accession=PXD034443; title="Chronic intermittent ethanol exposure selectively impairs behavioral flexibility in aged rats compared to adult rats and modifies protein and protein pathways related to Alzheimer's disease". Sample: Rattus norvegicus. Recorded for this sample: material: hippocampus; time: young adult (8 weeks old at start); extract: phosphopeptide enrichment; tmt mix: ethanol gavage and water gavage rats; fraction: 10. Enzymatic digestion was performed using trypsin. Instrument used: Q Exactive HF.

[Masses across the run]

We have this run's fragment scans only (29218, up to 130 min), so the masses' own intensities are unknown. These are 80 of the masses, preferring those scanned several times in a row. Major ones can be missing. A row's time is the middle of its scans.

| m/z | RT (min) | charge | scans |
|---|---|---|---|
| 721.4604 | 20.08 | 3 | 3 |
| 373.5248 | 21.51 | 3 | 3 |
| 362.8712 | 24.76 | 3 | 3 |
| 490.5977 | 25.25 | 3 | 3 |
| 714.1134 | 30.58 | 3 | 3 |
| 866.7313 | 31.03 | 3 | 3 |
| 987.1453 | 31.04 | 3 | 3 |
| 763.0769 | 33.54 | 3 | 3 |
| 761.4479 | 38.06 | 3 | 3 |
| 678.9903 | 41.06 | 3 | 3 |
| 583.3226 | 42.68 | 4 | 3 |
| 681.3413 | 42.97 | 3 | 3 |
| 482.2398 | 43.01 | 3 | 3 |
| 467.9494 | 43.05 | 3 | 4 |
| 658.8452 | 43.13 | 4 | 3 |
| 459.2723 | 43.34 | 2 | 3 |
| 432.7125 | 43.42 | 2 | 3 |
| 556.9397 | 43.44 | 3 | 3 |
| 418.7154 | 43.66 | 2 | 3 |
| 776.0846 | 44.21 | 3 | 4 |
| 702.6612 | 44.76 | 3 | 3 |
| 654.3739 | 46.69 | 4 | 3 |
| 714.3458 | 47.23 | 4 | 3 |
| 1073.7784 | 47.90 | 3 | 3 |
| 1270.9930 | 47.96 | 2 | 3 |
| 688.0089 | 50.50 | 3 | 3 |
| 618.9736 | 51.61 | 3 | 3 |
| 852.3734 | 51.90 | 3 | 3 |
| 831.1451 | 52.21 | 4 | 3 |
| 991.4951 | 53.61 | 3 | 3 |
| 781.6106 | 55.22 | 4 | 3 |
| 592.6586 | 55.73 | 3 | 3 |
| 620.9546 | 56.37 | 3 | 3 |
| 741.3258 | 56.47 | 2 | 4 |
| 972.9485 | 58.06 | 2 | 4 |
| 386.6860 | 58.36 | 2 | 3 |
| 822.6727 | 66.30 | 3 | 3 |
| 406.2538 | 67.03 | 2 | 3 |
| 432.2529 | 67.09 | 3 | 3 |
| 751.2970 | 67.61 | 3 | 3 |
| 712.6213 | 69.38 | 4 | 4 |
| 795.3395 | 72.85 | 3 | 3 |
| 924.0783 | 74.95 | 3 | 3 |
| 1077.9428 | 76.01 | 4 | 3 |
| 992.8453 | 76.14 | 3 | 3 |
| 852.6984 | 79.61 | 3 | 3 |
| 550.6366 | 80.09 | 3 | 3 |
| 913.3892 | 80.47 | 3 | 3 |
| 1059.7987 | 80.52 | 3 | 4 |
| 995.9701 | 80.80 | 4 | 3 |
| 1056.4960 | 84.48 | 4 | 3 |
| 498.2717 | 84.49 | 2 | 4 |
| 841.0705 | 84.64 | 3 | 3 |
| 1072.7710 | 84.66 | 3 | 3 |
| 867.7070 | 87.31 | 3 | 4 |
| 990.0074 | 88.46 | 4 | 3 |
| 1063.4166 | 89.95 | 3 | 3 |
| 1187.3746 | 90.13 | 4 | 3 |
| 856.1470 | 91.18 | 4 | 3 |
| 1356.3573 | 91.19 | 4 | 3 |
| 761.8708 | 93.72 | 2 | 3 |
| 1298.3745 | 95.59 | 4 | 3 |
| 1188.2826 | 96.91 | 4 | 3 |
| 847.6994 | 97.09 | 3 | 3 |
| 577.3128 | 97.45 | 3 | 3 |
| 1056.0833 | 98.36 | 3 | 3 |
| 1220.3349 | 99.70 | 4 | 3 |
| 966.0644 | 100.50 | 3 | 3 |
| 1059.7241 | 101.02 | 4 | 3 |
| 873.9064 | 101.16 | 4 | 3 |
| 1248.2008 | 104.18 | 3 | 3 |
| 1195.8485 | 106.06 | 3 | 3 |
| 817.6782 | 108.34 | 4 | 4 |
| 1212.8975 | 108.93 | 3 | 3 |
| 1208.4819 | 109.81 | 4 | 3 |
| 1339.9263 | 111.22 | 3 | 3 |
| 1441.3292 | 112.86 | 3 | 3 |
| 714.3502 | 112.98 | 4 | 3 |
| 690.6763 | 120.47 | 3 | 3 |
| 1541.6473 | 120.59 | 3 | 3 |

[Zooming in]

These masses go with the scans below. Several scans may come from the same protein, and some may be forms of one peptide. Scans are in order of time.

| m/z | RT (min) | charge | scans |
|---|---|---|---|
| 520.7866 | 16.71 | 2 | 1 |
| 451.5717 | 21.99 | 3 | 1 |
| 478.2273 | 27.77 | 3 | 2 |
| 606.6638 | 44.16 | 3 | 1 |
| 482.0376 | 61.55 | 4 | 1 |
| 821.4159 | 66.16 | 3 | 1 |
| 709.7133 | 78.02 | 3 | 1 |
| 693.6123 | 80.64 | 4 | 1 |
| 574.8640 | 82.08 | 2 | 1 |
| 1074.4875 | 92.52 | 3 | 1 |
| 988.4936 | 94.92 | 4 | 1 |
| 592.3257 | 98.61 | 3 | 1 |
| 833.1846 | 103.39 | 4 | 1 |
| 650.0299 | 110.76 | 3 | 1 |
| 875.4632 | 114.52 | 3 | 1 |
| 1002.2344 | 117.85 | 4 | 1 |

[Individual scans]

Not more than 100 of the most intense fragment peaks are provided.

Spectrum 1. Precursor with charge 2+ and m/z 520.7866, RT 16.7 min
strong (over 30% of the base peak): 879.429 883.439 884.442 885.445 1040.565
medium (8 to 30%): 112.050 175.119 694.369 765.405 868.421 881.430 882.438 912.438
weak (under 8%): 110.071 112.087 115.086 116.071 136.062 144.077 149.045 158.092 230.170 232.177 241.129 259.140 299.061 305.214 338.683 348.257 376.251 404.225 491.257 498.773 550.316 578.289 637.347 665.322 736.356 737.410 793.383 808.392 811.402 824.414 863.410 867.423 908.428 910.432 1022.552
Fragment annotation:
  112.087 immonium R-NH3
  158.092 y1-NH3+
  175.119 y1+
  259.140 y2-NH3+
  305.214 tag ion
  348.257 a1+
  376.251 b1+
  404.225 y4+
  491.257 y5+
  550.316 b3+
  578.289 y6+
  637.347 b4+
  665.322 y7+
  694.369 b5+
  737.410 a6+
  765.405 b6+
  1040.565 parent+
Leading candidate: [TMTpro]-ASSSGATR
Probability: 90%

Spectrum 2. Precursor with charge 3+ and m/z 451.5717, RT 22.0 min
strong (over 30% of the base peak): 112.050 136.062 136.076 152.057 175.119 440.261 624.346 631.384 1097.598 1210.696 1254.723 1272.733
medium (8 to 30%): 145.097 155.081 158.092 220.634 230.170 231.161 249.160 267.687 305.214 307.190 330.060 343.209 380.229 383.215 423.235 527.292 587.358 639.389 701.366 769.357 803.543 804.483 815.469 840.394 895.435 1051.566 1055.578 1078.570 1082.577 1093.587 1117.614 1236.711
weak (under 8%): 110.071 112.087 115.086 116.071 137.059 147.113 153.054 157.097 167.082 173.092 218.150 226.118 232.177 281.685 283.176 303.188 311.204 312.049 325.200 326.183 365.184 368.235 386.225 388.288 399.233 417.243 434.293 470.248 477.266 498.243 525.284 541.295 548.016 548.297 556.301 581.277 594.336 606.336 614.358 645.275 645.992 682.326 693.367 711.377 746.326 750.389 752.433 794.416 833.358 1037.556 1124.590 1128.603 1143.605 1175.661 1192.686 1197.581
Fragment annotation:
  112.087 immonium R-NH3
  158.092 y1-NH3+
  175.119 y1+
  220.634 y4++
  231.161 b1++
  281.685 b2++
  305.214 tag ion
  325.200 y3-H2O+
  326.183 y3-NH3+
  343.209 y3+
  365.184 b3++
  423.235 y4-NH3+
  440.261 y4+
  527.292 y5+
  606.336 y6-H2O+
  624.346 y6+
  631.384 b3-H3PO4+
  693.367 y7-H3PO4+
  701.366 a3+
  794.416 y8-H3PO4+
  815.469 b5-H3PO4+
  895.435 b5-H2O+
Leading candidate: [TMTpro]-RTS[Phospho]PSPPAR
Probability: 90%
Other candidates: [TMTpro]-RT[Phospho]SPSPPAR - 5%
The fragments leave the site open.

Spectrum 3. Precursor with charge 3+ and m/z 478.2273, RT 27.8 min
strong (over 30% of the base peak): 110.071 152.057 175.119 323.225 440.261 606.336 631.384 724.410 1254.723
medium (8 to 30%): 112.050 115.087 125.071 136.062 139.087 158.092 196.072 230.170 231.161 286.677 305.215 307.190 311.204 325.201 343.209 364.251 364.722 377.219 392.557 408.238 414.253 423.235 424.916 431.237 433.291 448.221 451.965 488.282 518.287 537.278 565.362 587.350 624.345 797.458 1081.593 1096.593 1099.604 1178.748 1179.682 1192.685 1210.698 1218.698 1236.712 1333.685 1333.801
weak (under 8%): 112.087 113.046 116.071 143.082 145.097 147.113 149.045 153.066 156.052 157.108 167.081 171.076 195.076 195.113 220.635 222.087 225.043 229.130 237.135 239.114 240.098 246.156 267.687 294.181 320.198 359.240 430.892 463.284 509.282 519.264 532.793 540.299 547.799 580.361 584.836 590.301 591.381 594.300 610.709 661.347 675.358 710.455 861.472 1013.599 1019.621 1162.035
Compared with scan 2, the neutral mass is about 79.97 Da heavier. Shared peaks include scan 2's b1++, y1+, y3+, y4+ and y4++.
Fragment annotation:
  112.087 immonium R-NH3
  157.108 y1-H2O+
  158.092 y1-NH3+
  175.119 y1+
  220.635 y4++
  229.130 y2-NH3+
  231.161 b1++
  246.156 y2+
  305.215 tag ion
  325.201 y3-H2O+
  343.209 y3+
  364.722 b4-H3PO4++
  423.235 y4-NH3+
  440.261 y4+
  448.221 b5-H3PO4++
  509.282 y5-H3PO4+
  606.336 y6-H3PO4+
  631.384 b3-H3PO4+
Leading candidate: [TMTpro]-RTS[Phospho]PS[Phospho]PPAR
Probability: 90%
Other candidates: [TMTpro]-RT[Phospho]SPS[Phospho]PPAR - 5%
The fragments leave the site open.

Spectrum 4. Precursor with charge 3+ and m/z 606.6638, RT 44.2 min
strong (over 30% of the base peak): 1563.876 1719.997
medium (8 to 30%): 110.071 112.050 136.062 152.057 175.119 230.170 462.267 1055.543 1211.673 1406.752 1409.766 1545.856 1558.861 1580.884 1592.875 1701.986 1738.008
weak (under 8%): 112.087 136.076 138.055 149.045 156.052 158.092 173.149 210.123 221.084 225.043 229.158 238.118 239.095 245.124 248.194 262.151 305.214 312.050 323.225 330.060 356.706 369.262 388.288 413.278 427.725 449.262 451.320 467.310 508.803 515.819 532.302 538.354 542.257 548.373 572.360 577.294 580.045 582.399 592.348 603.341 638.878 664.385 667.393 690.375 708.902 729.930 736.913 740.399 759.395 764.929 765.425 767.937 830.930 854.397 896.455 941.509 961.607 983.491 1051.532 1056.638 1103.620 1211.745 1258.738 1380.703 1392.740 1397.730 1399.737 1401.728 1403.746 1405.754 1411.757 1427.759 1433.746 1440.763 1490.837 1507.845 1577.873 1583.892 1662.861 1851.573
Fragment annotation:
  110.071 immonium H
  112.087 immonium R-NH3
  158.092 y1-NH3+
  175.119 y1+
  245.124 y2-NH3+
  262.151 y2+
  305.214 tag ion
  369.262 b1++
  462.267 y4+
  515.819 b4-H3PO4++
  572.360 b5-H3PO4++
  577.294 y5+
  690.375 y6+
  729.930 b8-H3PO4++
  759.395 y7-H3PO4+
  896.455 y8-H3PO4+
  961.607 b3+
  983.491 y9-H3PO4+
  1258.738 b6-H3PO4+
Leading candidate: [TMTpro]-K[TMTpro]SHS[Phospho]LDSLSR
Probability: 90%

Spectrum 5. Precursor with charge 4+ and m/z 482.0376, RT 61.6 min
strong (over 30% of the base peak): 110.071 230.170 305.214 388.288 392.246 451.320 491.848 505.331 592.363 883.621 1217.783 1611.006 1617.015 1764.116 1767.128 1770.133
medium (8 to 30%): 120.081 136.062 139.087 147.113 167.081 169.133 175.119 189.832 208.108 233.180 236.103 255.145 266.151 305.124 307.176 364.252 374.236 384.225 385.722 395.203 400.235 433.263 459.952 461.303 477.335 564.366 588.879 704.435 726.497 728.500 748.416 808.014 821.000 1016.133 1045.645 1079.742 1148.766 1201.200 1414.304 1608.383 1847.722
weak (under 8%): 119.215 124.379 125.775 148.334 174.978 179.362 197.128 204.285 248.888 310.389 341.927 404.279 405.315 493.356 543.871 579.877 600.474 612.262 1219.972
Fragment annotation:
  305.214 tag ion
  364.252 a1+
  384.225 y8++++
  392.246 b1+
  451.320 y1+
  477.335 a2+
  491.848 y3++
  505.331 b2+
  564.366 a3+
  592.363 b3+
  748.416 b5-H3PO4+
  883.621 y2+
  1079.742 y4+
  1148.766 y5-H3PO4+
Leading candidate: [TMTpro]-SLSSS[Phospho]PVK[TMTpro]K[TMTpro]
Probability: 90%
Other candidates: [TMTpro]-SLSS[Phospho]SPVK[TMTpro]K[TMTpro] - 10%
The fragments leave the site open.

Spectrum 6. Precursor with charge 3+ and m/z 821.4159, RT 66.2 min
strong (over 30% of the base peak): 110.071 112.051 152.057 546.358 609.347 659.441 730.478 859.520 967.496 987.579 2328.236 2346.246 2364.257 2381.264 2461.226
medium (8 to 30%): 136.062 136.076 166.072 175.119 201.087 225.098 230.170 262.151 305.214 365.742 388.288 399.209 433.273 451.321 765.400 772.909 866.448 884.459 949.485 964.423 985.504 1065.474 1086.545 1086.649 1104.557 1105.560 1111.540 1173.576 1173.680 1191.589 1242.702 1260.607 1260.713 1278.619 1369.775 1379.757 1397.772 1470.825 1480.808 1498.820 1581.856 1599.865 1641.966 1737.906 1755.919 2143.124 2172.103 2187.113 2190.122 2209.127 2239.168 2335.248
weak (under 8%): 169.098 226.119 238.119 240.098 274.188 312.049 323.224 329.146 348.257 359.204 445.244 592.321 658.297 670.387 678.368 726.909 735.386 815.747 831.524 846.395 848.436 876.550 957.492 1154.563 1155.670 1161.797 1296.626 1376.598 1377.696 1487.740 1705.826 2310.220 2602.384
Fragment annotation:
  110.071 immonium H
  175.119 y1+
  201.087 AE internal
  225.098 SH internal
  262.151 y2+
  305.214 tag ion
  329.146 AEQ internal
  399.209 y3+
  433.273 b1+
  546.358 b2+
  592.321 y5-NH3+
  609.347 y5+
  659.441 b3+
  678.368 y6-H3PO4+
  730.478 b4+
  765.400 y7-H3PO4+
  815.747 parent-NH3+++
  831.524 a5+
  859.520 b5+
  866.448 y8-H3PO4+
  964.423 y8+
  967.496 y9-H3PO4+
  987.579 b6+
  1065.474 y9+
  1086.649 b7+
  1104.557 y10-H3PO4+
  1155.670 b8-H2O+
  1173.680 b8+
  1191.589 y11-H3PO4+
  1242.702 b9-H2O+
  1260.713 b9+
  1278.619 y12-H3PO4+
  1369.775 a10+
  1376.598 y12+
  1377.696 y13-H3PO4+
  1379.757 b10-H2O+
  1397.772 b10+
  1470.825 a11+
  1480.808 b11-H2O+
  1498.820 b11+
  1581.856 b12-H2O+
  1599.865 b12+
  1705.826 y16-H3PO4+
  1755.919 b14-H3PO4+
Leading candidate: [TMTpro]-QLLAEQVSSHTTSS[Phospho]PLHSR
Probability: 98%

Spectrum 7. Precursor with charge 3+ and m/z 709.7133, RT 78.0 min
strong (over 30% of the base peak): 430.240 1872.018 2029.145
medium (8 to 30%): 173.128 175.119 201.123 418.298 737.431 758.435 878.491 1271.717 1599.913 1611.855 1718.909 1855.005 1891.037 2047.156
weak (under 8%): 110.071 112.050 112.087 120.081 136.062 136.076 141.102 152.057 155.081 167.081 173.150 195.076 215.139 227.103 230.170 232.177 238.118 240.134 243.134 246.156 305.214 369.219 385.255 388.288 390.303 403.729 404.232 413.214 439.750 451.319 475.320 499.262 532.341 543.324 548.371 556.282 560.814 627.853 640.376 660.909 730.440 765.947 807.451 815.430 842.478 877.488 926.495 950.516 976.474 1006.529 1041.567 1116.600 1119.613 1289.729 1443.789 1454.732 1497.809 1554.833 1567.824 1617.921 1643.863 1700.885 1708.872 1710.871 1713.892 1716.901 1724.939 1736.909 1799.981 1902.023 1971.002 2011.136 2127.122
Fragment annotation:
  112.087 immonium R-NH3
  175.119 y1+
  246.156 y2+
  305.214 tag ion
  390.303 a1+
  413.214 y4-NH3+
  418.298 b1+
  430.240 y4+
  475.320 b2+
  499.262 y5-H3PO4+
  532.341 b3+
  556.282 y6-H3PO4+
  730.440 a5+
  737.431 b8++
  758.435 b5+
  765.947 b9++
  1041.567 b7+
  1271.717 y9-H3PO4+
  1497.809 y11-H3PO4+
  1554.833 y12-H3PO4+
  1599.913 b10-H3PO4+
  1611.855 y13-H3PO4+
  2127.122 parent+
Leading candidate: [TMTpro]-LGGPEPWK[TMTpro]GS[Phospho]PSAR
Probability: 99%

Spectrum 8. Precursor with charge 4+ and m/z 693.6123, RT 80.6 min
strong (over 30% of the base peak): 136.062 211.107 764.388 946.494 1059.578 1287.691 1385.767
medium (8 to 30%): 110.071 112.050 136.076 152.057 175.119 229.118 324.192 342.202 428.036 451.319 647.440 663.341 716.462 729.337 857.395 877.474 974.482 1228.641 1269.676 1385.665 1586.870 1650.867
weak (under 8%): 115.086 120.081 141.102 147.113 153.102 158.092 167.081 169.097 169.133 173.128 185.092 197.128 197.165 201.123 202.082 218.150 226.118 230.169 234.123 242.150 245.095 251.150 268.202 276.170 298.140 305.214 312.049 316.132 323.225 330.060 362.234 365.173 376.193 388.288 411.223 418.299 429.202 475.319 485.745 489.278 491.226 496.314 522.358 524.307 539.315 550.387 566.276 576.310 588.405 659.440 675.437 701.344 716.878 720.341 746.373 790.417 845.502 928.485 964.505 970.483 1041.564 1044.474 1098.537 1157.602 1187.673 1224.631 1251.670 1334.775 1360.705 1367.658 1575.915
Fragment annotation: none
Leading candidate: unassigned

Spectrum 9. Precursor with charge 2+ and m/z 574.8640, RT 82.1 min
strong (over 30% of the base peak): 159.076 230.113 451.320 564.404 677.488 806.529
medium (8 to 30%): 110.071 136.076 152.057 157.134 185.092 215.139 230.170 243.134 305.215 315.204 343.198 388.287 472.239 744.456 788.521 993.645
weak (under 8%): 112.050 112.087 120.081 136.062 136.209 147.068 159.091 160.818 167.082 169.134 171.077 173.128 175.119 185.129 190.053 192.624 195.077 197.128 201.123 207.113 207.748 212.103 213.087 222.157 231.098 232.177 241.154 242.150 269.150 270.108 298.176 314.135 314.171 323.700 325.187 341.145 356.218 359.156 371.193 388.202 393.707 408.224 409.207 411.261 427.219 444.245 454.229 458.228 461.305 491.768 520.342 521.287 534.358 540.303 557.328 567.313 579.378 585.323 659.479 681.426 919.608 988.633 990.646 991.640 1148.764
Fragment annotation:
  157.134 AL-CO internal
  159.076 b2+
  185.129 AL internal
  212.103 b3-H2O+
  215.139 LE-CO internal
  230.113 b3+
  242.150 GAL internal
  243.134 LE internal
  305.215 tag ion
  314.171 ALE internal
  315.204 a4+
  325.187 b4-H2O+
  343.198 b4+
  356.218 LEL internal
  371.193 GALE internal
  444.245 a5+
  451.320 y1+
  454.229 b5-H2O+
  472.239 b5+
  557.328 a6+
  564.404 y2+
  567.313 b6-H2O+
  585.323 b6+
  659.479 y3-H2O+
  677.488 y3+
  788.521 y4-H2O+
  806.529 y4+
  919.608 y5+
  990.646 y6+
Leading candidate: TGALELLK[TMTpro]
Probability: 99%

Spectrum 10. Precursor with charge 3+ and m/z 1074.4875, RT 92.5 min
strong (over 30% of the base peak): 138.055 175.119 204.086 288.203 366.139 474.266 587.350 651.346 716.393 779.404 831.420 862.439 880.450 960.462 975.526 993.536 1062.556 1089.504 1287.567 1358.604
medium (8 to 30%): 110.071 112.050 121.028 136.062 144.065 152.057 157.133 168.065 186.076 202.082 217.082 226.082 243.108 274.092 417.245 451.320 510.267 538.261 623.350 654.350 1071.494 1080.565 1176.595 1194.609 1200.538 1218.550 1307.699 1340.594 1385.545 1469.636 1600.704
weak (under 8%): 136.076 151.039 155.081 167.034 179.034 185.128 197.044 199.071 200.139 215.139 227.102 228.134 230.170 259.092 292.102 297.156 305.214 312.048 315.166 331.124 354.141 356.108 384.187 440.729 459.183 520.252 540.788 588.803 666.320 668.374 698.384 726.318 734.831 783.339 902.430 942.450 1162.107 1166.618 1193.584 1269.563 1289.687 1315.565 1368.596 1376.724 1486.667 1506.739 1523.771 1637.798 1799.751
Fragment annotation: none
Leading candidate: unassigned

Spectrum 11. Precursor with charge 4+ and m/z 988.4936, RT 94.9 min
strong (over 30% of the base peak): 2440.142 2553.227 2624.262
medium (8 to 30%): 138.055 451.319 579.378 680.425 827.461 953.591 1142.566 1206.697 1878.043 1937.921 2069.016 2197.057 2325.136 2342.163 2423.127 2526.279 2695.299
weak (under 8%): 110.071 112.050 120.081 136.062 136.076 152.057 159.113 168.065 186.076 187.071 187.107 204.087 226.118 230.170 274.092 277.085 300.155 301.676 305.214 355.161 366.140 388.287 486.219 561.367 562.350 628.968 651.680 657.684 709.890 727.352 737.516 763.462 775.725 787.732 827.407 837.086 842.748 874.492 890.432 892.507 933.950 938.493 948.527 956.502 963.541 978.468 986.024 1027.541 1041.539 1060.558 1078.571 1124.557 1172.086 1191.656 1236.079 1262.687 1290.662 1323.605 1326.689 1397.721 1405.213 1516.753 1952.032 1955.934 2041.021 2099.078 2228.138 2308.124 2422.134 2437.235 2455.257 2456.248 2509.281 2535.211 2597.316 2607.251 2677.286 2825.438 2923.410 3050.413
Fragment annotation:
  110.071 immonium H
  300.155 DLA internal
  305.214 tag ion
  451.319 y1+
  486.219 IEQD internal
  561.367 y2-H2O+
  562.350 y2-NH3+
  579.378 y2+
  628.968 b12+++
  680.425 y3+
  709.890 b8-H3PO4++
  737.516 b1+
  763.462 y4-CH4SO+
  827.407 b9++
  827.461 y4+
  890.432 b11-H2O++
  892.507 y5-CH4SO+
  933.950 b12-H2O++
  938.493 y5-H2O+
  953.591 b3+
  956.502 y5+
  963.541 y6-CH4SO+
  978.468 b13++
  986.024 b14-H3PO4++
  1027.541 y6+
  1078.571 y7-CH4SO+
  1124.557 y7-H2O+
  1142.566 y7+
  1172.086 b17-H3PO4++
  1191.656 y8-CH4SO+
  1206.697 b6-H3PO4+
  1262.687 y9-CH4SO+
  1326.689 y9+
  1397.721 y10+
  1516.753 b8+
  1937.921 b13-H2O+
  1955.934 b13+
  2041.021 a14+
  2069.016 b14+
  2228.138 b16-H3PO4+
  2308.124 b16-H2O+
  2423.127 b17-H2O+
  2456.248 b18-H3PO4+
  2607.251 b19-H2O+
Leading candidate: [TMTpro]-K[TMTpro]SEPSS[Phospho]PDHGSSAIEQDLAALDAEM[Oxidation]TQK[TMTpro]
Probability: 80%
Other candidates: [TMTpro]-K[TMTpro]SEPS[Phospho]SPDHGSSAIEQDLAALDAEM[Oxidation]TQK[TMTpro] - 20%
The fragments leave the site open.

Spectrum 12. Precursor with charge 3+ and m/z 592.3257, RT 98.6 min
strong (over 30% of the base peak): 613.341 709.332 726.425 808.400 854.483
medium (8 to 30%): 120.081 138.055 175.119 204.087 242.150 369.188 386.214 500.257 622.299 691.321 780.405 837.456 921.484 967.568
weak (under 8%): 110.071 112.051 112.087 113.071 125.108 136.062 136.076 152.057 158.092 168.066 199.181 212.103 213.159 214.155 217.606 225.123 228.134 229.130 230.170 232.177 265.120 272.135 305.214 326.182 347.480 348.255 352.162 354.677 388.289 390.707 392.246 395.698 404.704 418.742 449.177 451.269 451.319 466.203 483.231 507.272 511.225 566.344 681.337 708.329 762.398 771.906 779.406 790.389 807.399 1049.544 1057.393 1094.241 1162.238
Fragment annotation:
  112.087 immonium R-NH3
  158.092 y1-NH3+
  175.119 y1+
  212.103 NP internal
  213.159 VI internal
  214.155 IQ-CO internal
  228.134 LN internal
  242.150 IQ internal
  272.135 y2-NH3+
  305.214 tag ion
  369.188 y3-NH3+
  386.214 y3+
  392.246 b1+
  483.231 y4-NH3+
  500.257 y4+
  507.272 b2+
  613.341 y5+
  622.299 b3+
  681.337 a4+
  691.321 b4-H2O+
  709.332 b4+
  726.425 y6+
  780.405 a5+
  790.389 b5-H2O+
  808.400 b5+
  837.456 y7-NH3+
  854.483 y7+
  921.484 b6+
  967.568 y8+
  1049.544 b7+
Leading candidate: [TMTpro]-SDDSVIQLLNPNR
Probability: 99%

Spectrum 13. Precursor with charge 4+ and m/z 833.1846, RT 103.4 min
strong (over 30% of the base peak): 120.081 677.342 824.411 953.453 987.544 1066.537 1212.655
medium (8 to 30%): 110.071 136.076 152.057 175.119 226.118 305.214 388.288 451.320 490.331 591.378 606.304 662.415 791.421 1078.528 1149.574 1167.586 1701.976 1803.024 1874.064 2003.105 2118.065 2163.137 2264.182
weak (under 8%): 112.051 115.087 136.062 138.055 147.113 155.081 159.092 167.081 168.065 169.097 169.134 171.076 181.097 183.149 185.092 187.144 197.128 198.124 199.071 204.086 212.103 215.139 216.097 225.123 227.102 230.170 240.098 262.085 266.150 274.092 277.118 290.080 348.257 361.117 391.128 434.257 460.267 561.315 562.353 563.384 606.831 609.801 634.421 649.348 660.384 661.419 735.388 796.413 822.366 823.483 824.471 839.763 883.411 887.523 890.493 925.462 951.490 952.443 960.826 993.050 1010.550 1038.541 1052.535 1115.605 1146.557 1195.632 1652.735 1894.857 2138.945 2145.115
Fragment annotation:
  120.081 immonium F
  159.092 immonium W
  169.134 PV-CO internal
  175.119 y1+
  187.144 LT-CO internal
  197.128 PV internal
  198.124 PQ-CO internal
  215.139 LT internal
  226.118 PQ internal
  262.085 TC[Carbamidomethyl] internal
  277.118 FE internal
  290.080 C[Carbamidomethyl]E internal
  305.214 tag ion
  361.117 C[Carbamidomethyl]EA internal
  391.128 TC[Carbamidomethyl]E internal
  434.257 b1+
  460.267 y3+
  490.331 GK[TMTpro] internal
  561.315 y4+
  591.378 TGK[TMTpro] internal
  606.304 b3+
  606.831 y10++
  649.348 a4+
  660.384 y5+
  662.415 ATGK[TMTpro] internal
  677.342 b4+
  791.421 y6+
  796.413 a5+
  824.411 b5+
  890.493 y7+
  925.462 a6+
  953.453 b6+
  987.544 y8+
  993.050 y15-H2O++
  1038.541 a7+
  1066.537 b7+
  1115.605 y9+
  1149.574 b8-H2O+
  1167.586 b8+
  1195.632 y10-NH3+
  1212.655 y10+
  1701.976 y12+
  1803.024 y13+
  1874.064 y14+
  2003.105 y15+
  2118.065 b14+
  2145.115 y16-H2O+
  2163.137 y16+
  2264.182 y17+
Leading candidate: [TMTpro]-EGDAFELTC[Carbamidomethyl]EATGK[TMTpro]PQPVMVTWVR
Probability: 99%

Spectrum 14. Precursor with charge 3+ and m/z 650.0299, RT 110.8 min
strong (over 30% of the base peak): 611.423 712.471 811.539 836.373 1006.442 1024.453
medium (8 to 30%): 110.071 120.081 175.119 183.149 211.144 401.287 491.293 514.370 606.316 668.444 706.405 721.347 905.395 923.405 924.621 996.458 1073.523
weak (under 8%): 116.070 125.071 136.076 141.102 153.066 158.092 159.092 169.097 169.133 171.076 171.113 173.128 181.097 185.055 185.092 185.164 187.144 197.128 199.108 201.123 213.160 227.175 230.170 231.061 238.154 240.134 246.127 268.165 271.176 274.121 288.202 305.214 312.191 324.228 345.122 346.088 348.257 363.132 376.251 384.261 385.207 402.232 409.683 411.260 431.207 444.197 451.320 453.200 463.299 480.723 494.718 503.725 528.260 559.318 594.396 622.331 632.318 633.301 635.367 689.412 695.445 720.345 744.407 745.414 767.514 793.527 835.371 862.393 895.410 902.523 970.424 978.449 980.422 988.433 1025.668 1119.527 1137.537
Fragment annotation:
  158.092 y1-NH3+
  159.092 immonium W
  171.113 TP-CO internal
  173.128 VT-CO internal
  175.119 y1+
  181.097 TP-H2O internal
  183.149 PI-CO internal
  185.164 IV-CO internal
  199.108 TP internal
  201.123 VT internal
  211.144 PI internal
  213.160 IV internal
  227.175 II internal
  231.061 DD internal
  271.176 y2-NH3+
  288.202 y2+
  305.214 tag ion
  312.191 TPI internal
  324.228 PII internal
  346.088 DDD internal
  384.261 y3-NH3+
  401.287 y3+
  411.260 IVTP internal
  463.299 a1+
  491.293 b1+
  514.370 y4+
  594.396 y5-NH3+
  606.316 b2+
  611.423 y5+
  695.445 y6-NH3+
  712.471 y6+
  721.347 b3+
  793.527 y7-H2O+
  811.539 y7+
  836.373 b4+
  895.410 a5+
  905.395 b5-H2O+
  923.405 b5+
  924.621 y8+
  996.458 a6+
  1006.442 b6-H2O+
  1024.453 b6+
  1025.668 y9+
  1119.527 b7-H2O+
  1137.537 b7+
Leading candidate: [TMTpro]-WDDDSTIVTPIILR
Probability: 99%

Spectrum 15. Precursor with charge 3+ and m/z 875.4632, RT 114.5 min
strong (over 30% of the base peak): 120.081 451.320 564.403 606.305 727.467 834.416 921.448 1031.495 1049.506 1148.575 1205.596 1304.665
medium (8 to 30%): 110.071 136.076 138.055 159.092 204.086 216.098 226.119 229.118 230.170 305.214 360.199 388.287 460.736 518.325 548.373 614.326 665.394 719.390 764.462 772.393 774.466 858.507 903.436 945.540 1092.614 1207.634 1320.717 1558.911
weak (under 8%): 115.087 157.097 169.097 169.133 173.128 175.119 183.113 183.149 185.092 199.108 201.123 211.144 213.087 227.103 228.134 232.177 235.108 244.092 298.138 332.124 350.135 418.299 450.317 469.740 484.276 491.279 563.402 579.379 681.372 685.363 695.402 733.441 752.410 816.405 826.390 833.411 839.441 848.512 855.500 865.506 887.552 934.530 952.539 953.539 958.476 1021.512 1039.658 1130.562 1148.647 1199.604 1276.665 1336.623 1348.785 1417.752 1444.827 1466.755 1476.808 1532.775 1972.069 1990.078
Fragment annotation:
  120.081 immonium F
  136.076 immonium Y
  157.097 VG internal
  201.123 DL-CO internal
  216.098 SQ internal
  228.134 QV internal
  229.118 DL internal
  235.108 FS internal
  305.214 tag ion
  332.124 DFS-H2O internal
  350.135 DFS internal
  451.320 y1+
  491.279 b2+
  564.403 y2+
  606.305 b3+
  719.390 b4+
  727.467 y3+
  816.405 b5-H2O+
  834.416 b5+
  858.507 y4+
  903.436 b6-H2O+
  921.448 b6+
  945.540 y5+
  1021.512 a7+
  1031.495 b7-H2O+
  1049.506 b7+
  1092.614 y6+
  1130.562 b8-H2O+
  1148.575 b8+
  1205.596 b9+
  1207.634 y7+
  1276.665 a10+
  1304.665 b10+
  1320.717 y8+
  1417.752 b11+
  1476.808 y10+
  1532.775 b12+
Leading candidate: [TMTpro]-GEDLDSQVGVIDFSMYLK[TMTpro]
Probability: 99%

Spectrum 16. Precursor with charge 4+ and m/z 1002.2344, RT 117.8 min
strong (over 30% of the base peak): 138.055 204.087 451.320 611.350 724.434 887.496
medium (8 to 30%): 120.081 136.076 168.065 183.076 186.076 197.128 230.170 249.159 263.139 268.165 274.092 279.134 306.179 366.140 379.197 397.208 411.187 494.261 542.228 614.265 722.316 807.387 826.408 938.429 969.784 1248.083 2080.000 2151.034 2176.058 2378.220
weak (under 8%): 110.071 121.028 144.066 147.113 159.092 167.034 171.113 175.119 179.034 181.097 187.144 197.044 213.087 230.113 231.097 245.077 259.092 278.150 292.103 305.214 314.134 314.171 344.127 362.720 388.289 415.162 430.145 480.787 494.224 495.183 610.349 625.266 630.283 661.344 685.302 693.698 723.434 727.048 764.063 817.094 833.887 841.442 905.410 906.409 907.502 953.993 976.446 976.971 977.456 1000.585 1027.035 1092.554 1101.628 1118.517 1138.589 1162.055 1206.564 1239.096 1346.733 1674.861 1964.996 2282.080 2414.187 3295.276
Fragment annotation:
  136.076 immonium Y
  183.076 b2-H2O+
  305.214 tag ion
  306.179 y2++
  314.134 PTD internal
  314.171 b3+
  344.127 DMP internal
  362.720 y3++
  366.140 ALT[Phospho] internal
  397.208 b4-H3PO4+
  411.187 PPTD internal
  451.320 y1+
  494.261 b5-H3PO4+
  495.183 b4+
  542.228 PPTDM internal
  611.350 y2+
  724.434 y3+
  807.387 b8-H3PO4+
  887.496 y4+
  938.429 b9-H3PO4+
  1000.585 y5+
  1101.628 y6+
  1346.733 y18++
  2176.058 b17-H3PO4+
Leading candidate: [Acetyl]-SALT[Phospho]PPTDMPT[Phospho]PTTDK[TMTpro]ITQAAMETIYLC[Carbamidomethyl]K[TMTpro]
Probability: 85%
Other candidates: none of these - 15%

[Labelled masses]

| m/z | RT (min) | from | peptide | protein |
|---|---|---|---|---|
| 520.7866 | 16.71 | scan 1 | [TMTpro]-ASSSGATR | Gsn |
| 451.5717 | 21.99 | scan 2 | [TMTpro]-RTS[Phospho]PSPPAR (site uncertain) | Ccdc177 |
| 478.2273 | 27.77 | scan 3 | [TMTpro]-RTS[Phospho]PS[Phospho]PPAR (site uncertain) | Ccdc177 |
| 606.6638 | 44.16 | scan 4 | [TMTpro]-K[TMTpro]SHS[Phospho]LDSLSR | Ccdc177 |
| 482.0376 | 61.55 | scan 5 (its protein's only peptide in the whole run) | [TMTpro]-SLSSS[Phospho]PVK[TMTpro]K[TMTpro] (site uncertain) | Cdc42ep4 (rests on one peptide) |
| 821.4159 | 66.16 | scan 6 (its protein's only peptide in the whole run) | [TMTpro]-QLLAEQVSSHTTSS[Phospho]PLHSR | Stx16 (rests on one peptide) |
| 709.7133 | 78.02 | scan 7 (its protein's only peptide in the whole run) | [TMTpro]-LGGPEPWK[TMTpro]GS[Phospho]PSAR | Clcn2 (rests on one peptide) |
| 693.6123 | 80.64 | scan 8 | not assigned | - |
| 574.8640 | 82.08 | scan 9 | TGALELLK[TMTpro] | Gsn |
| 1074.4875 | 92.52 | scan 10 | not assigned | - |
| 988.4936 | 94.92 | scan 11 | [TMTpro]-K[TMTpro]SEPSS[Phospho]PDHGSSAIEQDLAALDAEM[Oxidation]TQK[TMTpro] (site uncertain) | Plcb1 |
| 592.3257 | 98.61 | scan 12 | [TMTpro]-SDDSVIQLLNPNR | Cadm1 |
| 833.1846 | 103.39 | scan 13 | [TMTpro]-EGDAFELTC[Carbamidomethyl]EATGK[TMTpro]PQPVMVTWVR | Cadm1 |
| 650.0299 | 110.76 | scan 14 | [TMTpro]-WDDDSTIVTPIILR | Plcb1 |
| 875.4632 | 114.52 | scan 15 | [TMTpro]-GEDLDSQVGVIDFSMYLK[TMTpro] | Rufy3 |
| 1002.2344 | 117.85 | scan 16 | [Acetyl]-SALT[Phospho]PPTDMPT[Phospho]PTTDK[TMTpro]ITQAAMETIYLC[Carbamidomethyl]K[TMTpro] | Rufy3 |

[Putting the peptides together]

- Scans 1 and 9: 2 peptides of Gelsolin (Gsn, Q68FP1). These scans cover residues 568-575 and 614-621 of its 780 residues.
- Scans 2, 3 and 4: 2 peptides of Coiled-coil domain containing 177 (Ccdc177, D4A8V2). These scans cover residues 203-211 and 224-233 of its 702 residues.
- Scans 11 and 14: 2 peptides of 1-phosphatidylinositol 4,5-bisphosphate phosphodiesterase beta-1 (Plcb1, P10687). These scans cover residues 31-44 and 977-1004 of its 1216 residues.
- Scans 12 and 13: 2 peptides of Cell adhesion molecule 1 (Cadm1, Q6AYP5). These scans cover residues 72-84 and 262-285 of its 476 residues.
- Scans 15 and 16: 2 peptides of Protein RUFY3 (Rufy3, Q5FVJ0). These scans cover residues 2-30 and 226-243 of its 469 residues.